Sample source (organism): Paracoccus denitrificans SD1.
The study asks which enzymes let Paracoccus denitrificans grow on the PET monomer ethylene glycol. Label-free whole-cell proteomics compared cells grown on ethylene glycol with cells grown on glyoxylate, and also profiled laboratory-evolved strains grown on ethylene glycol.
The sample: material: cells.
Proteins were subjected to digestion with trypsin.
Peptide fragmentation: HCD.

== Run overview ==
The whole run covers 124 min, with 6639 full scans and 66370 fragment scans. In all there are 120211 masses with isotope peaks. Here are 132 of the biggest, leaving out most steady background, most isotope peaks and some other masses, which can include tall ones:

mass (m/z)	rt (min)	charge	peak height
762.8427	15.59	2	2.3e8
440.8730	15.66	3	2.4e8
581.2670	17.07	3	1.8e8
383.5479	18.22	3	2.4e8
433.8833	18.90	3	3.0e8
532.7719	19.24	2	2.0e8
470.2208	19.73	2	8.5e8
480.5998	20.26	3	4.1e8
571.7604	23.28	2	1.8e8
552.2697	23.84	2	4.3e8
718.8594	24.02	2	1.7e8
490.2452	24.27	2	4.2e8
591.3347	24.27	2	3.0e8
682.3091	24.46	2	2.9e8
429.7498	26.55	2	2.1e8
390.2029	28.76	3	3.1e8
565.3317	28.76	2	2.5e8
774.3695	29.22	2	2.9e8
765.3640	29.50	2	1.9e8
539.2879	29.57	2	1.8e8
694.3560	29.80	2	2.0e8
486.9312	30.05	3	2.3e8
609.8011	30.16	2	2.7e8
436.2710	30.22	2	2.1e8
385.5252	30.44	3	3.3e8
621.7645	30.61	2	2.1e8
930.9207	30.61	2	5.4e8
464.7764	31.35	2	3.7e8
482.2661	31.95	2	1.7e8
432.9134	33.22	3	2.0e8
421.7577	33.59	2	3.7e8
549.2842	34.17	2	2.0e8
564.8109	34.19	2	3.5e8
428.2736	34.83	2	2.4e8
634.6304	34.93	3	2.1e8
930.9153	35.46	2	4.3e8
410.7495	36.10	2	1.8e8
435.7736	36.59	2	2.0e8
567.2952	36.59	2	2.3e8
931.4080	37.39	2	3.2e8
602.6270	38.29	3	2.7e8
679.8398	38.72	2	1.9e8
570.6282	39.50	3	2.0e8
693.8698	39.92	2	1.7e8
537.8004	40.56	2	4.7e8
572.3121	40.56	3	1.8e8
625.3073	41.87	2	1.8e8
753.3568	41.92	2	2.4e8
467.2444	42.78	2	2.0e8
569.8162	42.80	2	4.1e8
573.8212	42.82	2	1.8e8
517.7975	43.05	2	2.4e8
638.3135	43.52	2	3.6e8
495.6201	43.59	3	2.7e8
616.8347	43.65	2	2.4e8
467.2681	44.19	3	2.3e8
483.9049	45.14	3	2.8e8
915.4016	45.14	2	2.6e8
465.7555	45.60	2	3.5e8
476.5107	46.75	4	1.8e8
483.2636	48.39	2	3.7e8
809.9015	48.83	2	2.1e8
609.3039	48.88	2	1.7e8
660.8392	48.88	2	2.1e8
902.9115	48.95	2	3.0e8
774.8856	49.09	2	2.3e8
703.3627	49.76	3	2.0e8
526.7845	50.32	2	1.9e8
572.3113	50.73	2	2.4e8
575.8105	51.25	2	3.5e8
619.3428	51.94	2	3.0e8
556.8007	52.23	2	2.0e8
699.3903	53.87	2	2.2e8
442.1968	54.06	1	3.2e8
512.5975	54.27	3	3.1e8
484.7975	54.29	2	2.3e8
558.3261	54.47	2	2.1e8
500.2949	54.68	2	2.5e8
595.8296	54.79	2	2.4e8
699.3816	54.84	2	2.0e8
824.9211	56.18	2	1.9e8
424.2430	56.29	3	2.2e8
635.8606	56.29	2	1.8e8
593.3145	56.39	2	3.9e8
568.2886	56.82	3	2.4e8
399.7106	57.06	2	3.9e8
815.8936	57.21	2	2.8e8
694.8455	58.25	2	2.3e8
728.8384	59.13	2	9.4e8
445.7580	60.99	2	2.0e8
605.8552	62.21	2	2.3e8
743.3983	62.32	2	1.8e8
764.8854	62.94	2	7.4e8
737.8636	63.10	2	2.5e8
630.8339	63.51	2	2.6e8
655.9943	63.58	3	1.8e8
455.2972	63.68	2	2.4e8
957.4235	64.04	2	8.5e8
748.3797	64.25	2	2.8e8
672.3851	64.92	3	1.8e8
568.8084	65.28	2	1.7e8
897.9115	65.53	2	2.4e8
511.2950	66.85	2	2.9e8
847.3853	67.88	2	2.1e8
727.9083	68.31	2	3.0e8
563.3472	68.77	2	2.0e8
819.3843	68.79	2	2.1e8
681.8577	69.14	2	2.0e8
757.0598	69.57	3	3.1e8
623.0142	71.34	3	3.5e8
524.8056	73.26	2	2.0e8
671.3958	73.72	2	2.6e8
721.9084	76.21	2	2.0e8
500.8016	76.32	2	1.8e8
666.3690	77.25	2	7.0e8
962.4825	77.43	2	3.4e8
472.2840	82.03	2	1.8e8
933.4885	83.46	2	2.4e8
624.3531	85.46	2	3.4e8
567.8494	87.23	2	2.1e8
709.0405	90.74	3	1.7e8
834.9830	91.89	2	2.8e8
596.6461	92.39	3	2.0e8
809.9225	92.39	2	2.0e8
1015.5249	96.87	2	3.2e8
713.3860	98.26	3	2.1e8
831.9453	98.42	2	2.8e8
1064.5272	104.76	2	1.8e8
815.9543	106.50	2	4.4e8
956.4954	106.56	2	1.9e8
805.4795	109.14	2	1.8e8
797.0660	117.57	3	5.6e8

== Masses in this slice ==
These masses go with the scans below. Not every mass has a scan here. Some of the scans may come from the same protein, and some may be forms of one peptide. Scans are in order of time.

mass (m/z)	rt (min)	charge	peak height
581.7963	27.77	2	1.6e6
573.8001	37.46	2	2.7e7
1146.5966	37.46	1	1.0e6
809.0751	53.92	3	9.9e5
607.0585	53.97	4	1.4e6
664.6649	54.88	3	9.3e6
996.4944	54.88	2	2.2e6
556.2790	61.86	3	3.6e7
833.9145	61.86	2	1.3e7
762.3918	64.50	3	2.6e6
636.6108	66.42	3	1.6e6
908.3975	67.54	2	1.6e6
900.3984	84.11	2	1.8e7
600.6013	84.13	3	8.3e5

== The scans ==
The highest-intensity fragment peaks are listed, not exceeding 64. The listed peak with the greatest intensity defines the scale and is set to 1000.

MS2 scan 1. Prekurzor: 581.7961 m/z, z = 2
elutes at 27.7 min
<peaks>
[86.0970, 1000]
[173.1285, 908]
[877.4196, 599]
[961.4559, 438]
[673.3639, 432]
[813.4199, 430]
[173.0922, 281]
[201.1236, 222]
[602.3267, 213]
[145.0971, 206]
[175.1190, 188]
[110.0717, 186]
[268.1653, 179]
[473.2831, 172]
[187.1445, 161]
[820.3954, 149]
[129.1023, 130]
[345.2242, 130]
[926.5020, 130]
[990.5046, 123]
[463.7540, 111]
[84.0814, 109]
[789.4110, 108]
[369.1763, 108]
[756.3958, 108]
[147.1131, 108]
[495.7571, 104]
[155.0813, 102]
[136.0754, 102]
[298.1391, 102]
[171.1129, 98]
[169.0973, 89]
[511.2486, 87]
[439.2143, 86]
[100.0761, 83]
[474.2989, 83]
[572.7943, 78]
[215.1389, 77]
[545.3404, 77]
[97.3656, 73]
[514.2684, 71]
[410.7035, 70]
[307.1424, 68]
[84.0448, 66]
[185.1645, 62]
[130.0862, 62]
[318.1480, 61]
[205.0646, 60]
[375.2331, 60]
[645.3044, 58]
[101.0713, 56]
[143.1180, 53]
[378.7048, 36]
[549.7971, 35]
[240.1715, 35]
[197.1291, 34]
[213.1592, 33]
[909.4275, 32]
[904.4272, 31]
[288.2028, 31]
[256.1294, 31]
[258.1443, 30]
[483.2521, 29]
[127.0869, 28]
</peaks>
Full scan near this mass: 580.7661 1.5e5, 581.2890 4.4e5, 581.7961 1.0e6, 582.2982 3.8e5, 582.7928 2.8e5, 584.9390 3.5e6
Match: ATLGM(+15.99)AEQGLR, confident, 99%
Protein: Succinate dehydrogenase flavoprotein subunit (sdhA, Q59661)
Peaks accounted for: 84.04 imm(E-H2O) | 86.10 imm(L/I) | 101.07 imm(Q) | 143.12 LG-CO internal | 145.10 a2 | 155.08 b2-H2O | 171.11 LG internal | 173.09 b2 | 175.12 y1 | 187.14 TL-CO internal | 197.13 TL-H2O internal | 205.06 GM(+15.99) internal | 215.14 TL internal | 268.17 b3-H2O | 288.20 y2 | 318.15 LGM(+15.99) internal | 345.22 y3 | 378.70 y7-CH4SO^2 | 410.70 y7^2 | 439.21 y8^2 | 463.75 y9-CH4SO^2 | 473.28 y4 | 495.76 y9^2 | 549.80 parent-CH4SO^2 | 572.79 parent-H2O^2 | 602.33 y5 | 673.36 y6 | 756.40 y7-CH4SO | 813.42 y8-CH4SO | 820.40 y7 | 877.42 y8 | 926.50 y9-CH4SO | 990.50 y9
Looks chimeric with: SLGDDEAVVTR [z=2] - 201.12 b2 | 258.14 b3 | 375.23 y3 | 545.34 y5 | 789.41 y7 | 961.46 y9

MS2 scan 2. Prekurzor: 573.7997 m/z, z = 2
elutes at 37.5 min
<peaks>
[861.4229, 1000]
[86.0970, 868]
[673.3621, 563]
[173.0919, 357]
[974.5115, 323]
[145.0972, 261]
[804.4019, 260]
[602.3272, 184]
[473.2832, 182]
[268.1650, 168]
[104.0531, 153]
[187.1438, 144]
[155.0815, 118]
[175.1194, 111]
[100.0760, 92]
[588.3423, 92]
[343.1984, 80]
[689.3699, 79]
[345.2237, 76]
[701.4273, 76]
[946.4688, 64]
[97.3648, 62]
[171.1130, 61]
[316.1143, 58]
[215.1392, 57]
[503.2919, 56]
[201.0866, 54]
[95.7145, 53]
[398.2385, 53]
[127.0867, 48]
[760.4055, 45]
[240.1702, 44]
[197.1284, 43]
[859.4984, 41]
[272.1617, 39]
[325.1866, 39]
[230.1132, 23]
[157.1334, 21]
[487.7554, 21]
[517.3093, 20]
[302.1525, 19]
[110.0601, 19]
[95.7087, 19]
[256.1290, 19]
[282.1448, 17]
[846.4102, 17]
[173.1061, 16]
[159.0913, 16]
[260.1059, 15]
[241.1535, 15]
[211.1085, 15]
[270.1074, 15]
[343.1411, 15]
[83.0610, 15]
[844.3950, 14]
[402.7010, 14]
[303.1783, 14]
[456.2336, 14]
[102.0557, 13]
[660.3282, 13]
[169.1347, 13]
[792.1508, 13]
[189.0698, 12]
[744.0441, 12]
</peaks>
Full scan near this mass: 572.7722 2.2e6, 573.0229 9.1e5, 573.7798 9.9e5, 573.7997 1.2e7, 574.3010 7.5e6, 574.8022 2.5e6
Compared with scan 1, the neutral mass is about 15.99 Da lighter. Shared peaks include scan 1's b2, y1, y3, y4, y5 and y6. Moved by the same mass, divided by the ion's charge: scan 1's y7 to 804.40, y7^2 to 402.70, y8 to 861.42, y9 to 974.51, y9^2 to 487.76.
Match: ATLGMAEQGLR, confident, 99%
Protein: Succinate dehydrogenase flavoprotein subunit (sdhA, Q59661)
Peaks accounted for: 86.10 imm(L/I) | 102.06 imm(E) | 104.05 imm(M) | 145.10 a2 | 155.08 b2-H2O | 171.11 LG internal | 173.09 b2 | 175.12 y1 | 187.14 TL-CO internal | 189.07 GM internal | 197.13 TL-H2O internal | 215.14 TL internal | 260.11 GMA internal | 268.17 b3-H2O | 272.16 TLG internal | 302.15 LGM internal | 325.19 b4-H2O | 343.20 b4 | 345.22 y3 | 402.70 y7^2 | 456.23 b5-H2O | 473.28 y4 | 487.76 y9^2 | 602.33 y5 | 673.36 y6 | 804.40 y7 | 844.40 y8-NH3 | 861.42 y8 | 974.51 y9
Looks chimeric with: AEDAAWSLQR [z=2] - 201.09 b2 | 303.18 y2 | 316.11 b3 | 503.29 y4 | 689.37 y5 | 760.41 y6 | 946.47 y8

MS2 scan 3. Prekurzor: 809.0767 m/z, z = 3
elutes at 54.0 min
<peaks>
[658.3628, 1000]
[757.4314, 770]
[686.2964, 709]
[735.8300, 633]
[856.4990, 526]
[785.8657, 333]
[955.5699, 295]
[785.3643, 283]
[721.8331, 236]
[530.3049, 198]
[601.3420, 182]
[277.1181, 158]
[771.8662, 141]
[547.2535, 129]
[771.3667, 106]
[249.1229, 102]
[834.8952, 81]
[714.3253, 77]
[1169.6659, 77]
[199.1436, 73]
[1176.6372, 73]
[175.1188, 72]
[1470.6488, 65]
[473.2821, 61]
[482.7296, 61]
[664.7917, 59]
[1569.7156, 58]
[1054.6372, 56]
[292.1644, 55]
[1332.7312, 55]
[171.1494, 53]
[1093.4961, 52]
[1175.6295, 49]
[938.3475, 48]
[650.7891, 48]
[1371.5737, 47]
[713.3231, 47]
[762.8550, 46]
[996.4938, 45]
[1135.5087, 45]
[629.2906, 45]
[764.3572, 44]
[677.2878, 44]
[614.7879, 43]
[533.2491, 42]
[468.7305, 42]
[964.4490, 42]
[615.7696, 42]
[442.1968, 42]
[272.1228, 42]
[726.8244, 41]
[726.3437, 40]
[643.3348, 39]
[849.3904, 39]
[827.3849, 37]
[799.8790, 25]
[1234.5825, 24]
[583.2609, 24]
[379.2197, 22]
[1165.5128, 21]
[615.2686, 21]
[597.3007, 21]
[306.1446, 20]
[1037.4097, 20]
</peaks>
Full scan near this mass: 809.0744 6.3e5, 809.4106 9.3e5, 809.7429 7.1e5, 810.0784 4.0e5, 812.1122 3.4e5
Match: AAYKYETHEYDVVVVGAGGAGLR, confident, 99%
Protein: Succinate dehydrogenase flavoprotein subunit (sdhA, Q59661)
Peaks accounted for: 171.15 VV-CO internal | 175.12 y1 | 199.14 VV internal | 292.16 YK internal | 306.14 b3 | 379.22 y9^2 | 473.28 y5 | 482.73 b8^2 | 530.30 y6 | 547.25 b9^2 | 597.30 b5 | 601.34 y7 | 658.36 y8 | 677.29 b11-H2O^2 | 686.30 b11^2 | 726.34 b6 | 726.82 b12-H2O^2 | 735.83 b12^2 | 757.43 y9 | 785.36 b13^2 | 785.87 b13^2 13C | 827.38 b7 | 834.90 b14^2 | 856.50 y10 | 955.57 y11 | 964.45 b8 | 996.49 y19^2 | 1054.64 y12 | 1093.50 b9 | 1169.67 y13 | 1332.73 y14 | 1371.57 b11 | 1470.65 b12 | 1569.72 b13

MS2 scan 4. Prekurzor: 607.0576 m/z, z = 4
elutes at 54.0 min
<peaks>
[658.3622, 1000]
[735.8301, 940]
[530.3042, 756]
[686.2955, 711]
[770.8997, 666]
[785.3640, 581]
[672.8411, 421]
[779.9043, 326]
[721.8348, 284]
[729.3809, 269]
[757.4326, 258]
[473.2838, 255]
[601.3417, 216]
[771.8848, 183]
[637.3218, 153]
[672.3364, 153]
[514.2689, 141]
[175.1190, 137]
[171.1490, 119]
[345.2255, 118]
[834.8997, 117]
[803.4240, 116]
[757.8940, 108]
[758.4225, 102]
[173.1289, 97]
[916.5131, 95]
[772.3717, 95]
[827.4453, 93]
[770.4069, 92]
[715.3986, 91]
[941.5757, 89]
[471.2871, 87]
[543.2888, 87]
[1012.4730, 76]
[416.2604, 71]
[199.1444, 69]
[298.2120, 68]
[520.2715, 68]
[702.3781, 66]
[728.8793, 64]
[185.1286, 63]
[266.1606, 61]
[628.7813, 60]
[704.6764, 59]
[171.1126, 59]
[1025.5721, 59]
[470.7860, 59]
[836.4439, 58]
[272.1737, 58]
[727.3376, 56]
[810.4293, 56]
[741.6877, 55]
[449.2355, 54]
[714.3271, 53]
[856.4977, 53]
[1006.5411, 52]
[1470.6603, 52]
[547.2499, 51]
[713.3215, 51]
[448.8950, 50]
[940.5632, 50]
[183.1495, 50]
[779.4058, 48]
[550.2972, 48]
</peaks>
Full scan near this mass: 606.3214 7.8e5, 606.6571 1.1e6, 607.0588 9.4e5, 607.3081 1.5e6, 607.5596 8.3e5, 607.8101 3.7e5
Same neutral mass as scan 3, at another charge and at about the same time. Recurring here: scan 3's b14^2, y1, y5, y6, y7, y8, y9 and y10.
Match: AAYKYETHEYDVVVVGAGGAGLR, confident, 99%
Protein: Succinate dehydrogenase flavoprotein subunit (sdhA, Q59661)
Peaks accounted for: 171.11 GL internal | 171.15 VV-CO internal | 175.12 y1 | 199.14 VV internal | 298.21 VVV internal | 345.23 y3 | 416.26 y4 | 473.28 y5 | 530.30 y6 | 547.25 b9^2 | 601.34 y7 | 628.78 b10^2 | 658.36 y8 | 686.30 b11^2 | 735.83 b12^2 | 757.43 y9 | 785.36 b13^2 | 834.90 b14^2 | 856.50 y10 | 1470.66 b12

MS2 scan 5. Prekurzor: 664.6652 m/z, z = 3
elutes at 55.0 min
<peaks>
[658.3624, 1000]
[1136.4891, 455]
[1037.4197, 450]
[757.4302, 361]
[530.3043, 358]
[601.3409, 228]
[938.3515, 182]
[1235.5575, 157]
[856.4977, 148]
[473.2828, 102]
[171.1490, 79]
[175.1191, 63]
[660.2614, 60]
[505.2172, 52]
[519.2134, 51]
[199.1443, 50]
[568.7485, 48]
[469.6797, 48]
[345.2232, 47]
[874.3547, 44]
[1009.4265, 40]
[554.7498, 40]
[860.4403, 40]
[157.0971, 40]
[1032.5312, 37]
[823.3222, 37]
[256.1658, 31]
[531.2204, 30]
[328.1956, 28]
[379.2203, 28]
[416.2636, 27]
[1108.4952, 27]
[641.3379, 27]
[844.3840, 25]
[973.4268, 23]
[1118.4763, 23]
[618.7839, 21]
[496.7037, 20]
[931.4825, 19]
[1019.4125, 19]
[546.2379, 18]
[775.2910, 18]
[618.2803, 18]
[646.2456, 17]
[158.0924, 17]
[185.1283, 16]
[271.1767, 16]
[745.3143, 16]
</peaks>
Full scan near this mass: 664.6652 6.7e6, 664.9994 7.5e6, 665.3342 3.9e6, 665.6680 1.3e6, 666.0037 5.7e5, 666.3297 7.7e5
Compared with scan 4, this peptide measures about 433.23 Da lighter. The peaks in common include that scan's y3, y4, y5, y6, y7, y8, y9 and y10. Moved by the same mass, divided by the ion's charge: scan 4's b11^2 to 469.68 (b7^2 here), b12 to 1037.42 (b8 here), b12^2 to 519.21 (b8^2 here), b13^2 to 568.75 (b9^2 here), b14^2 to 618.28 (b10^2 here).
Match: YETHEYDVVVVGAGGAGLR, confident, 99%
Protein: Succinate dehydrogenase flavoprotein subunit (sdhA, Q59661)
Peaks accounted for: 157.10 VG internal | 158.09 y1-NH3 | 171.15 VV-CO internal | 175.12 y1 | 199.14 VV internal | 256.17 VVG internal | 271.18 y2-NH3 | 328.20 y3-NH3 | 345.22 y3 | 379.22 y9^2 | 416.26 y4 | 469.68 b7^2 | 473.28 y5 | 519.21 b8^2 | 530.30 y6 | 531.22 b4 | 568.75 b9^2 | 601.34 y7 | 618.28 b10^2 | 618.78 b10^2 13C | 641.34 y8-NH3 | 658.36 y8 | 660.26 b5 | 757.43 y9 | 823.32 b6 | 856.50 y10 | 938.35 b7 | 1009.43 a8 | 1019.41 b8-H2O | 1037.42 b8 | 1108.50 a9 | 1118.48 b9-H2O | 1136.49 b9 | 1235.56 b10

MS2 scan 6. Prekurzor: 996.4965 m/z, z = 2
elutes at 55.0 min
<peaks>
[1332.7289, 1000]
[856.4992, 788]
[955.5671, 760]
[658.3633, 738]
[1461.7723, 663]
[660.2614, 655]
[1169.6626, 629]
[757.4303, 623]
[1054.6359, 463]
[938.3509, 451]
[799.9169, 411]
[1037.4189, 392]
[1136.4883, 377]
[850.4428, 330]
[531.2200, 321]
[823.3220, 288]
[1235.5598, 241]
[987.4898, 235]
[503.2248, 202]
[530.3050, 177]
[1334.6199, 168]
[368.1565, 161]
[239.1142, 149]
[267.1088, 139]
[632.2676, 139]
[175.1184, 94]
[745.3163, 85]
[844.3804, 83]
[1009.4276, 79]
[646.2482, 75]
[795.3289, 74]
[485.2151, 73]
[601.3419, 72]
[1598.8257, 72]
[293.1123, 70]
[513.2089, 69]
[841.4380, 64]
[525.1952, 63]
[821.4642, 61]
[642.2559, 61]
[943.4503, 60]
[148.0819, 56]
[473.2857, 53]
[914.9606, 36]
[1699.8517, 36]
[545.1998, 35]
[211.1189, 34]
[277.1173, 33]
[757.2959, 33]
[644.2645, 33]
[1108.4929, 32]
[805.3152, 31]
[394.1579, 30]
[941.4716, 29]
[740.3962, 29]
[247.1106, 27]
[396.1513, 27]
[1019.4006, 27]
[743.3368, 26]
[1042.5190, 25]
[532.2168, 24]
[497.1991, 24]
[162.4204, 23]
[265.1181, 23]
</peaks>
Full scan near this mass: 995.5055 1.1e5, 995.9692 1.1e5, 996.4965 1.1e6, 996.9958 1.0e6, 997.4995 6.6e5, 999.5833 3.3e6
The same neutral mass as scan 5, at another charge and at about the same time. Recurring here: that scan's b10, y1, y5, y6, y7, y8, y9 and y10.
Match: YETHEYDVVVVGAGGAGLR, confident, 99%
Protein: Succinate dehydrogenase flavoprotein subunit (sdhA, Q59661)
Peaks accounted for: 175.12 y1 | 211.12 TH-CO internal | 239.11 TH internal | 265.12 a2 | 267.11 HE internal | 293.11 b2 | 368.16 ETH internal | 394.16 b3 | 473.29 y5 | 497.20 ETHE internal | 503.22 a4 | 513.21 b4-H2O | 530.31 y6 | 531.22 b4 | 545.20 HEYD internal | 601.34 y7 | 632.27 a5 | 642.26 b5-H2O | 658.36 y8 | 660.26 b5 | 740.40 y9-NH3 | 757.43 y9 | 795.33 a6 | 799.92 y16^2 | 805.32 b6-H2O | 823.32 b6 | 841.44 y17-H2O^2 | 850.44 y17^2 | 856.50 y10 | 914.96 y18^2 | 938.35 b7 | 955.57 y11 | 987.49 parent-H2O^2 | 1009.43 a8 | 1019.40 b8-H2O | 1037.42 b8 | 1054.64 y12 | 1108.49 a9 | 1136.49 b9 | 1169.66 y13 | 1235.56 b10 | 1332.73 y14 | 1334.62 b11 | 1461.77 y15 | 1598.83 y16

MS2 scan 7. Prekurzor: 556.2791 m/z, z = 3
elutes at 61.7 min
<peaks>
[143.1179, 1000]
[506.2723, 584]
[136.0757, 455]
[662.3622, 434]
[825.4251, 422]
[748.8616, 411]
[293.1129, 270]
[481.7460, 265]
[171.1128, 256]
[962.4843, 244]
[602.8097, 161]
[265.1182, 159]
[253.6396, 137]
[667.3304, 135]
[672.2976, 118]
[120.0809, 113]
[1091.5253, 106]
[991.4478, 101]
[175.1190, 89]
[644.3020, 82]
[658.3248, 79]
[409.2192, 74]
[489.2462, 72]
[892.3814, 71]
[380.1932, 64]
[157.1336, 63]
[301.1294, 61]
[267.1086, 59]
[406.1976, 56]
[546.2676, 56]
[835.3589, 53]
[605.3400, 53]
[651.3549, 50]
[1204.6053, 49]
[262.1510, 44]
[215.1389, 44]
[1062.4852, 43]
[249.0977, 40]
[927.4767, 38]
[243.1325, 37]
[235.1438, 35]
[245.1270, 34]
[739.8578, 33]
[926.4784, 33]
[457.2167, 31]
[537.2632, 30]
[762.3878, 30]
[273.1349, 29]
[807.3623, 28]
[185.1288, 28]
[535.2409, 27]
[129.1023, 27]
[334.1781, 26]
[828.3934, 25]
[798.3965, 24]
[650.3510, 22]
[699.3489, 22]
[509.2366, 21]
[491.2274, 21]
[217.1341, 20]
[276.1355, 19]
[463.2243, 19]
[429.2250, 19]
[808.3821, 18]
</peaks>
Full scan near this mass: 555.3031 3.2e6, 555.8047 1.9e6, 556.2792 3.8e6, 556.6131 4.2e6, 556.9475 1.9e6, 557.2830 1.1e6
Match: AVYELEHYGVPFSR, confident, 99%
Protein: Succinate dehydrogenase flavoprotein subunit (sdhA, Q59661)
Peaks accounted for: 120.08 imm(F) | 136.08 imm(Y) | 143.12 a2 | 171.11 b2 | 175.12 y1 | 215.14 EL-CO internal | 243.13 EL internal | 245.13 y2-NH3 | 249.10 EH-H2O internal | 253.64 y4^2 | 262.15 y2 | 265.12 YE-CO internal | 267.11 EH internal | 273.13 HY-CO internal | 293.11 YE internal | 301.13 HY internal | 334.18 b3 | 380.19 LEH internal | 406.20 YEL internal | 409.22 y3 | 457.22 HYGV internal | 481.75 y8^2 | 489.25 y4-NH3 | 506.27 y4 | 509.24 ELEH internal | 535.24 YELE internal | 537.26 y9-H2O^2 | 546.27 y9^2 | 602.81 y10^2 | 605.34 y5 | 658.32 y11-H2O^2 | 662.36 y6 | 667.33 y11^2 | 739.86 y12-H2O^2 | 748.86 y12^2 | 798.40 y13^2 | 825.43 y7 | 962.48 y8 | 1062.49 b9 | 1091.53 y9 | 1204.61 y10

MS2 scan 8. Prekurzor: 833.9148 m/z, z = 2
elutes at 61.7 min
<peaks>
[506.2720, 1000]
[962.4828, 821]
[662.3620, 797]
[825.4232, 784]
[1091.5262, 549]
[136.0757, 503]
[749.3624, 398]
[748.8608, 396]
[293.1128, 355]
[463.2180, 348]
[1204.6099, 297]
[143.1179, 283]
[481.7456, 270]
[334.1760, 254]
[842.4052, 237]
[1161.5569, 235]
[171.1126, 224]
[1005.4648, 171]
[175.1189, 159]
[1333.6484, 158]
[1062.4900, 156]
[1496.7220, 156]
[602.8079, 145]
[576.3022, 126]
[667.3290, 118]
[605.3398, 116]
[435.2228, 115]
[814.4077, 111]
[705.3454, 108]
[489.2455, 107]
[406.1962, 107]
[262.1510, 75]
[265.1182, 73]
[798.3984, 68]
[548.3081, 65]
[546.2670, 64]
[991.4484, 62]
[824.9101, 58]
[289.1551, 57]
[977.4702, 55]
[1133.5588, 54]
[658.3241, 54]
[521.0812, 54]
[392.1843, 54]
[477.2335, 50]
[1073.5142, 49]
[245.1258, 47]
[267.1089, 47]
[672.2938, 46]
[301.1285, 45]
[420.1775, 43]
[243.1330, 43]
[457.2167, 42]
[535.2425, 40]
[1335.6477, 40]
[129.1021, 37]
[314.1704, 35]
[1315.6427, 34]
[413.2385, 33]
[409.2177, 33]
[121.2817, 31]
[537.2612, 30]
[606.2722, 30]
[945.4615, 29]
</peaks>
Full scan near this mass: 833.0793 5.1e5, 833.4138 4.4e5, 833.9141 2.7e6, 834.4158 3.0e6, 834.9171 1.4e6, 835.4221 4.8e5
The same neutral mass as scan 7, in a different charge state and at about the same time. The peaks in common include that scan's y8^2, y9, y9^2, y10, y10^2, y11^2, y12^2 and y13^2.
Match: AVYELEHYGVPFSR, confident, 99%
Protein: Succinate dehydrogenase flavoprotein subunit (sdhA, Q59661)
Peaks accounted for: 136.08 imm(Y) | 143.12 a2 | 171.11 b2 | 175.12 y1 | 243.13 EL internal | 245.13 y2-NH3 | 262.15 y2 | 265.12 YE-CO internal | 267.11 EH internal | 293.11 YE internal | 301.13 HY internal | 334.18 b3 | 392.18 VYE internal | 406.20 YEL internal | 409.22 y3 | 435.22 a4 | 457.22 HYGV internal | 463.22 b4 | 481.75 y8^2 | 489.25 y4-NH3 | 506.27 y4 | 535.24 YELE internal | 537.26 y9-H2O^2 | 546.27 y9^2 | 548.31 a5 | 576.30 b5 | 602.81 y10^2 | 605.34 y5 | 658.32 y11-H2O^2 | 662.36 y6 | 667.33 y11^2 | 705.35 b6 | 748.86 y12^2 | 749.36 y12^2 13C | 798.40 y13^2 | 814.41 a7 | 824.91 parent-H2O^2 | 825.42 y7 | 842.41 b7 | 945.46 y8-NH3 | 962.48 y8 | 977.47 a8 | 1005.46 b8 | 1062.49 b9 | 1073.51 y9-H2O | 1091.53 y9 | 1133.56 a10 | 1161.56 b10 | 1204.61 y10 | 1315.64 y11-H2O | 1333.65 y11 | 1496.72 y12

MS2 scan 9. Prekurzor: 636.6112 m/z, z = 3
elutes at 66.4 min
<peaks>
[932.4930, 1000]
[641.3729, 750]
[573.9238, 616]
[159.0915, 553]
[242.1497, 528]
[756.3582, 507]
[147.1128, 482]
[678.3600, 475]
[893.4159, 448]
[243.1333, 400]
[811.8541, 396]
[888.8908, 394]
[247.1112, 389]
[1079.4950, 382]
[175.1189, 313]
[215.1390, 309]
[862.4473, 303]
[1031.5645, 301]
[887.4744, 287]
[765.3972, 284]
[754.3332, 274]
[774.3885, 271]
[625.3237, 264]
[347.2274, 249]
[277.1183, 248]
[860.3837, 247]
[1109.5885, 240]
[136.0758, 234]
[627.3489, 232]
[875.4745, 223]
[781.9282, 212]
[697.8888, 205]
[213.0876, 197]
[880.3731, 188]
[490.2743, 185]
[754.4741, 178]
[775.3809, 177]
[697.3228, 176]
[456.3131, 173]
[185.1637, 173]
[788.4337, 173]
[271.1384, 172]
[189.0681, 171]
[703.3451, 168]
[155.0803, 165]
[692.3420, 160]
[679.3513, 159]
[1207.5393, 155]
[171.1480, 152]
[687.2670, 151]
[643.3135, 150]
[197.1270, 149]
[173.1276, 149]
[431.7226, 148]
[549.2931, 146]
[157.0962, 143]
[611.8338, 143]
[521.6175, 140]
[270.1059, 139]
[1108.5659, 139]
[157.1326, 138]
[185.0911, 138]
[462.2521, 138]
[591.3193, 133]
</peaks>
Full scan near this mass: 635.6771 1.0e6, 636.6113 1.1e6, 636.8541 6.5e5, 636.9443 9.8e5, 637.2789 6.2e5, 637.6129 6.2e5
Match: MGPDNWQWHMYDTVK, confident, 99%
Protein: Succinate dehydrogenase flavoprotein subunit (sdhA, Q59661)
Peaks accounted for: 136.08 imm(Y) | 147.11 y1 | 159.09 imm(W) | 189.07 b2 | 270.11 GPD internal | 347.23 y3 | 462.25 y4 | 573.92 y13^3 | 625.32 y5 | 697.32 y10^2 | 754.33 y11^2 | 756.36 y6 | 811.85 y12^2 | 860.38 y13^2 | 880.37 y14-NH3^2 | 888.89 y14^2 | 893.42 y7 | 1079.50 y8 | 1207.54 y9

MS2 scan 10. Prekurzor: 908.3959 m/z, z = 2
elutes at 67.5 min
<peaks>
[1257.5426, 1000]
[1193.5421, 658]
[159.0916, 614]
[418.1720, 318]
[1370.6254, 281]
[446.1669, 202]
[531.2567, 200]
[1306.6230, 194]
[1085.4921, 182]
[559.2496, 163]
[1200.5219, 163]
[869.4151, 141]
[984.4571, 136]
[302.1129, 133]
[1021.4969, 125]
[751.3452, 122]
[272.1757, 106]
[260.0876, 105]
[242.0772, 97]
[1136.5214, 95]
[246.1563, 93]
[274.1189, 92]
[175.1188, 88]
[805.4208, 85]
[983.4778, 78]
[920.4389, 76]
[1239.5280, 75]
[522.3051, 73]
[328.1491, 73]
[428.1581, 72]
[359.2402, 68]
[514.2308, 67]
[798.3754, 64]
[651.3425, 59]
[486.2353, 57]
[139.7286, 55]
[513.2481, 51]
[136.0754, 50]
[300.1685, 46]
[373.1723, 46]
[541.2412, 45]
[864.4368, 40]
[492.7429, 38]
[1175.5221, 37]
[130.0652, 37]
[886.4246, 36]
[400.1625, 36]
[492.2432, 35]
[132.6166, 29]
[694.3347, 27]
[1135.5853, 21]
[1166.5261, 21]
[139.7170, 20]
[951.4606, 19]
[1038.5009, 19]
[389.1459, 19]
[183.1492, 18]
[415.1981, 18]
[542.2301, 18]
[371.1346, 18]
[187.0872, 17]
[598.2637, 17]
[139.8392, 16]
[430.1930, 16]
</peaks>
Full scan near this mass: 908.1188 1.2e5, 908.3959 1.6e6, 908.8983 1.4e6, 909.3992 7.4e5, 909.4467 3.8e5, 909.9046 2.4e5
Match: GSDWLGDTDAM(+15.99)EYLAR, confident, 99%
Protein: Succinate dehydrogenase flavoprotein subunit (sdhA, Q59661)
Peaks accounted for: 136.08 imm(Y) | 159.09 imm(W) | 175.12 y1 | 242.08 b3-H2O | 246.16 y2 | 260.09 b3 | 272.18 WL-CO internal | 274.12 DW-CO internal | 300.17 WL internal | 302.11 DW internal | 359.24 y3 | 371.13 SDW-H2O internal | 389.15 SDW internal | 415.20 DWL internal | 418.17 a4 | 428.16 b4-H2O | 446.17 b4 | 522.31 y4 | 531.26 a5 | 541.24 b5-H2O | 559.25 b5 | 598.26 b6-H2O | 651.34 y5 | 798.38 y6 | 805.42 y7-CH4SO | 869.42 y7 | 1021.50 y9-CH4SO | 1085.49 y9 | 1136.52 y10-CH4SO | 1193.54 y11-CH4SO | 1200.52 y10 | 1239.53 y11-H2O | 1257.54 y11 | 1306.62 y12-CH4SO | 1370.63 y12

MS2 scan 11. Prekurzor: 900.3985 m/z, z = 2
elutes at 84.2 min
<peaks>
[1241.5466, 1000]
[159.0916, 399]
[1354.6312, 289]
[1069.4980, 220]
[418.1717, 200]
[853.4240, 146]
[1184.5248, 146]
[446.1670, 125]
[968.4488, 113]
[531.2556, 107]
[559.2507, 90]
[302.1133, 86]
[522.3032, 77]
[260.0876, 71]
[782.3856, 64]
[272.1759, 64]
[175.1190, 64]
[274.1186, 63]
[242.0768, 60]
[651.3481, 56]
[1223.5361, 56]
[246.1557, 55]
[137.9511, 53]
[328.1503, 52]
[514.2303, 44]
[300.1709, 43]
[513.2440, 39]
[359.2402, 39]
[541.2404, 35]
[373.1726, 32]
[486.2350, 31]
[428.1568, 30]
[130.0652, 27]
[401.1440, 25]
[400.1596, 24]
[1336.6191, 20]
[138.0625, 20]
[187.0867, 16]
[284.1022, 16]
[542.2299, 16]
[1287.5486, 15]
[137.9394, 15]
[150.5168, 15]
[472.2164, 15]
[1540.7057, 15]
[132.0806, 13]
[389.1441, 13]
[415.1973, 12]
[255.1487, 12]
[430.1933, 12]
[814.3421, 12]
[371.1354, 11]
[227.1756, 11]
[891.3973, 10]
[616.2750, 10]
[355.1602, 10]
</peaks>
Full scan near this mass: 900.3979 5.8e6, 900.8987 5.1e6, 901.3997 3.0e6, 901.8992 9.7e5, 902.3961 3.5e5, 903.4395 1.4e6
Compared with scan 10, the neutral mass is about 15.99 Da lighter. Recurring here: that scan's b3, b4, b5, y1, y2, y3, y4 and y5. Moved by the same mass: scan 10's y6 to 782.39, y7 to 853.42, y9 to 1069.50, y10 to 1184.52, y11 to 1241.55.
Match: GSDWLGDTDAMEYLAR, confident, 99%
Protein: Succinate dehydrogenase flavoprotein subunit (sdhA, Q59661)
Peaks accounted for: 159.09 imm(W) | 175.12 y1 | 242.08 b3-H2O | 246.16 y2 | 260.09 b3 | 272.18 WL-CO internal | 274.12 DW-CO internal | 300.17 WL internal | 302.11 DW internal | 359.24 y3 | 371.14 SDW-H2O internal | 389.14 SDW internal | 415.20 DWL internal | 418.17 a4 | 428.16 b4-H2O | 446.17 b4 | 472.22 DWLG internal | 522.30 y4 | 531.26 a5 | 541.24 b5-H2O | 559.25 b5 | 616.28 b6 | 651.35 y5 | 782.39 y6 | 814.34 b8-H2O | 853.42 y7 | 891.40 parent-H2O^2 | 968.45 y8 | 1069.50 y9 | 1184.52 y10 | 1223.54 y11-H2O | 1241.55 y11 | 1336.62 y12-H2O | 1354.63 y12 | 1540.71 y13

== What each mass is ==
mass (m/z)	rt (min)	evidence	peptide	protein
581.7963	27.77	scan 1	ATLGM(+15.99)AEQGLR	sdhA
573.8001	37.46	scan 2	ATLGMAEQGLR	sdhA
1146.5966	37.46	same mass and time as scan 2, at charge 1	ATLGMAEQGLR	sdhA
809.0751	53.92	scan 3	AAYKYETHEYDVVVVGAGGAGLR	sdhA
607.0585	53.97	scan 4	AAYKYETHEYDVVVVGAGGAGLR	sdhA
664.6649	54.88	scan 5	YETHEYDVVVVGAGGAGLR	sdhA
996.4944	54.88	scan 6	YETHEYDVVVVGAGGAGLR	sdhA
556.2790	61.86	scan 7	AVYELEHYGVPFSR	sdhA
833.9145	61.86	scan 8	AVYELEHYGVPFSR	sdhA
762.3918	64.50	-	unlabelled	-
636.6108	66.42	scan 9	MGPDNWQWHMYDTVK	sdhA
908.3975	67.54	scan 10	GSDWLGDTDAM(+15.99)EYLAR	sdhA
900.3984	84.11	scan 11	GSDWLGDTDAMEYLAR	sdhA
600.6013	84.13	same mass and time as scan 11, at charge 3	GSDWLGDTDAMEYLAR	sdhA

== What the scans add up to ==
- Scans 1, 2, 3, 4, 5, 6, 7, 8, 9, 10 and 11: 6 peptides of Succinate dehydrogenase flavoprotein subunit (sdhA, Q59661). These scans cover residues 2-35, 63-93 and 98-111 of its 600 residues.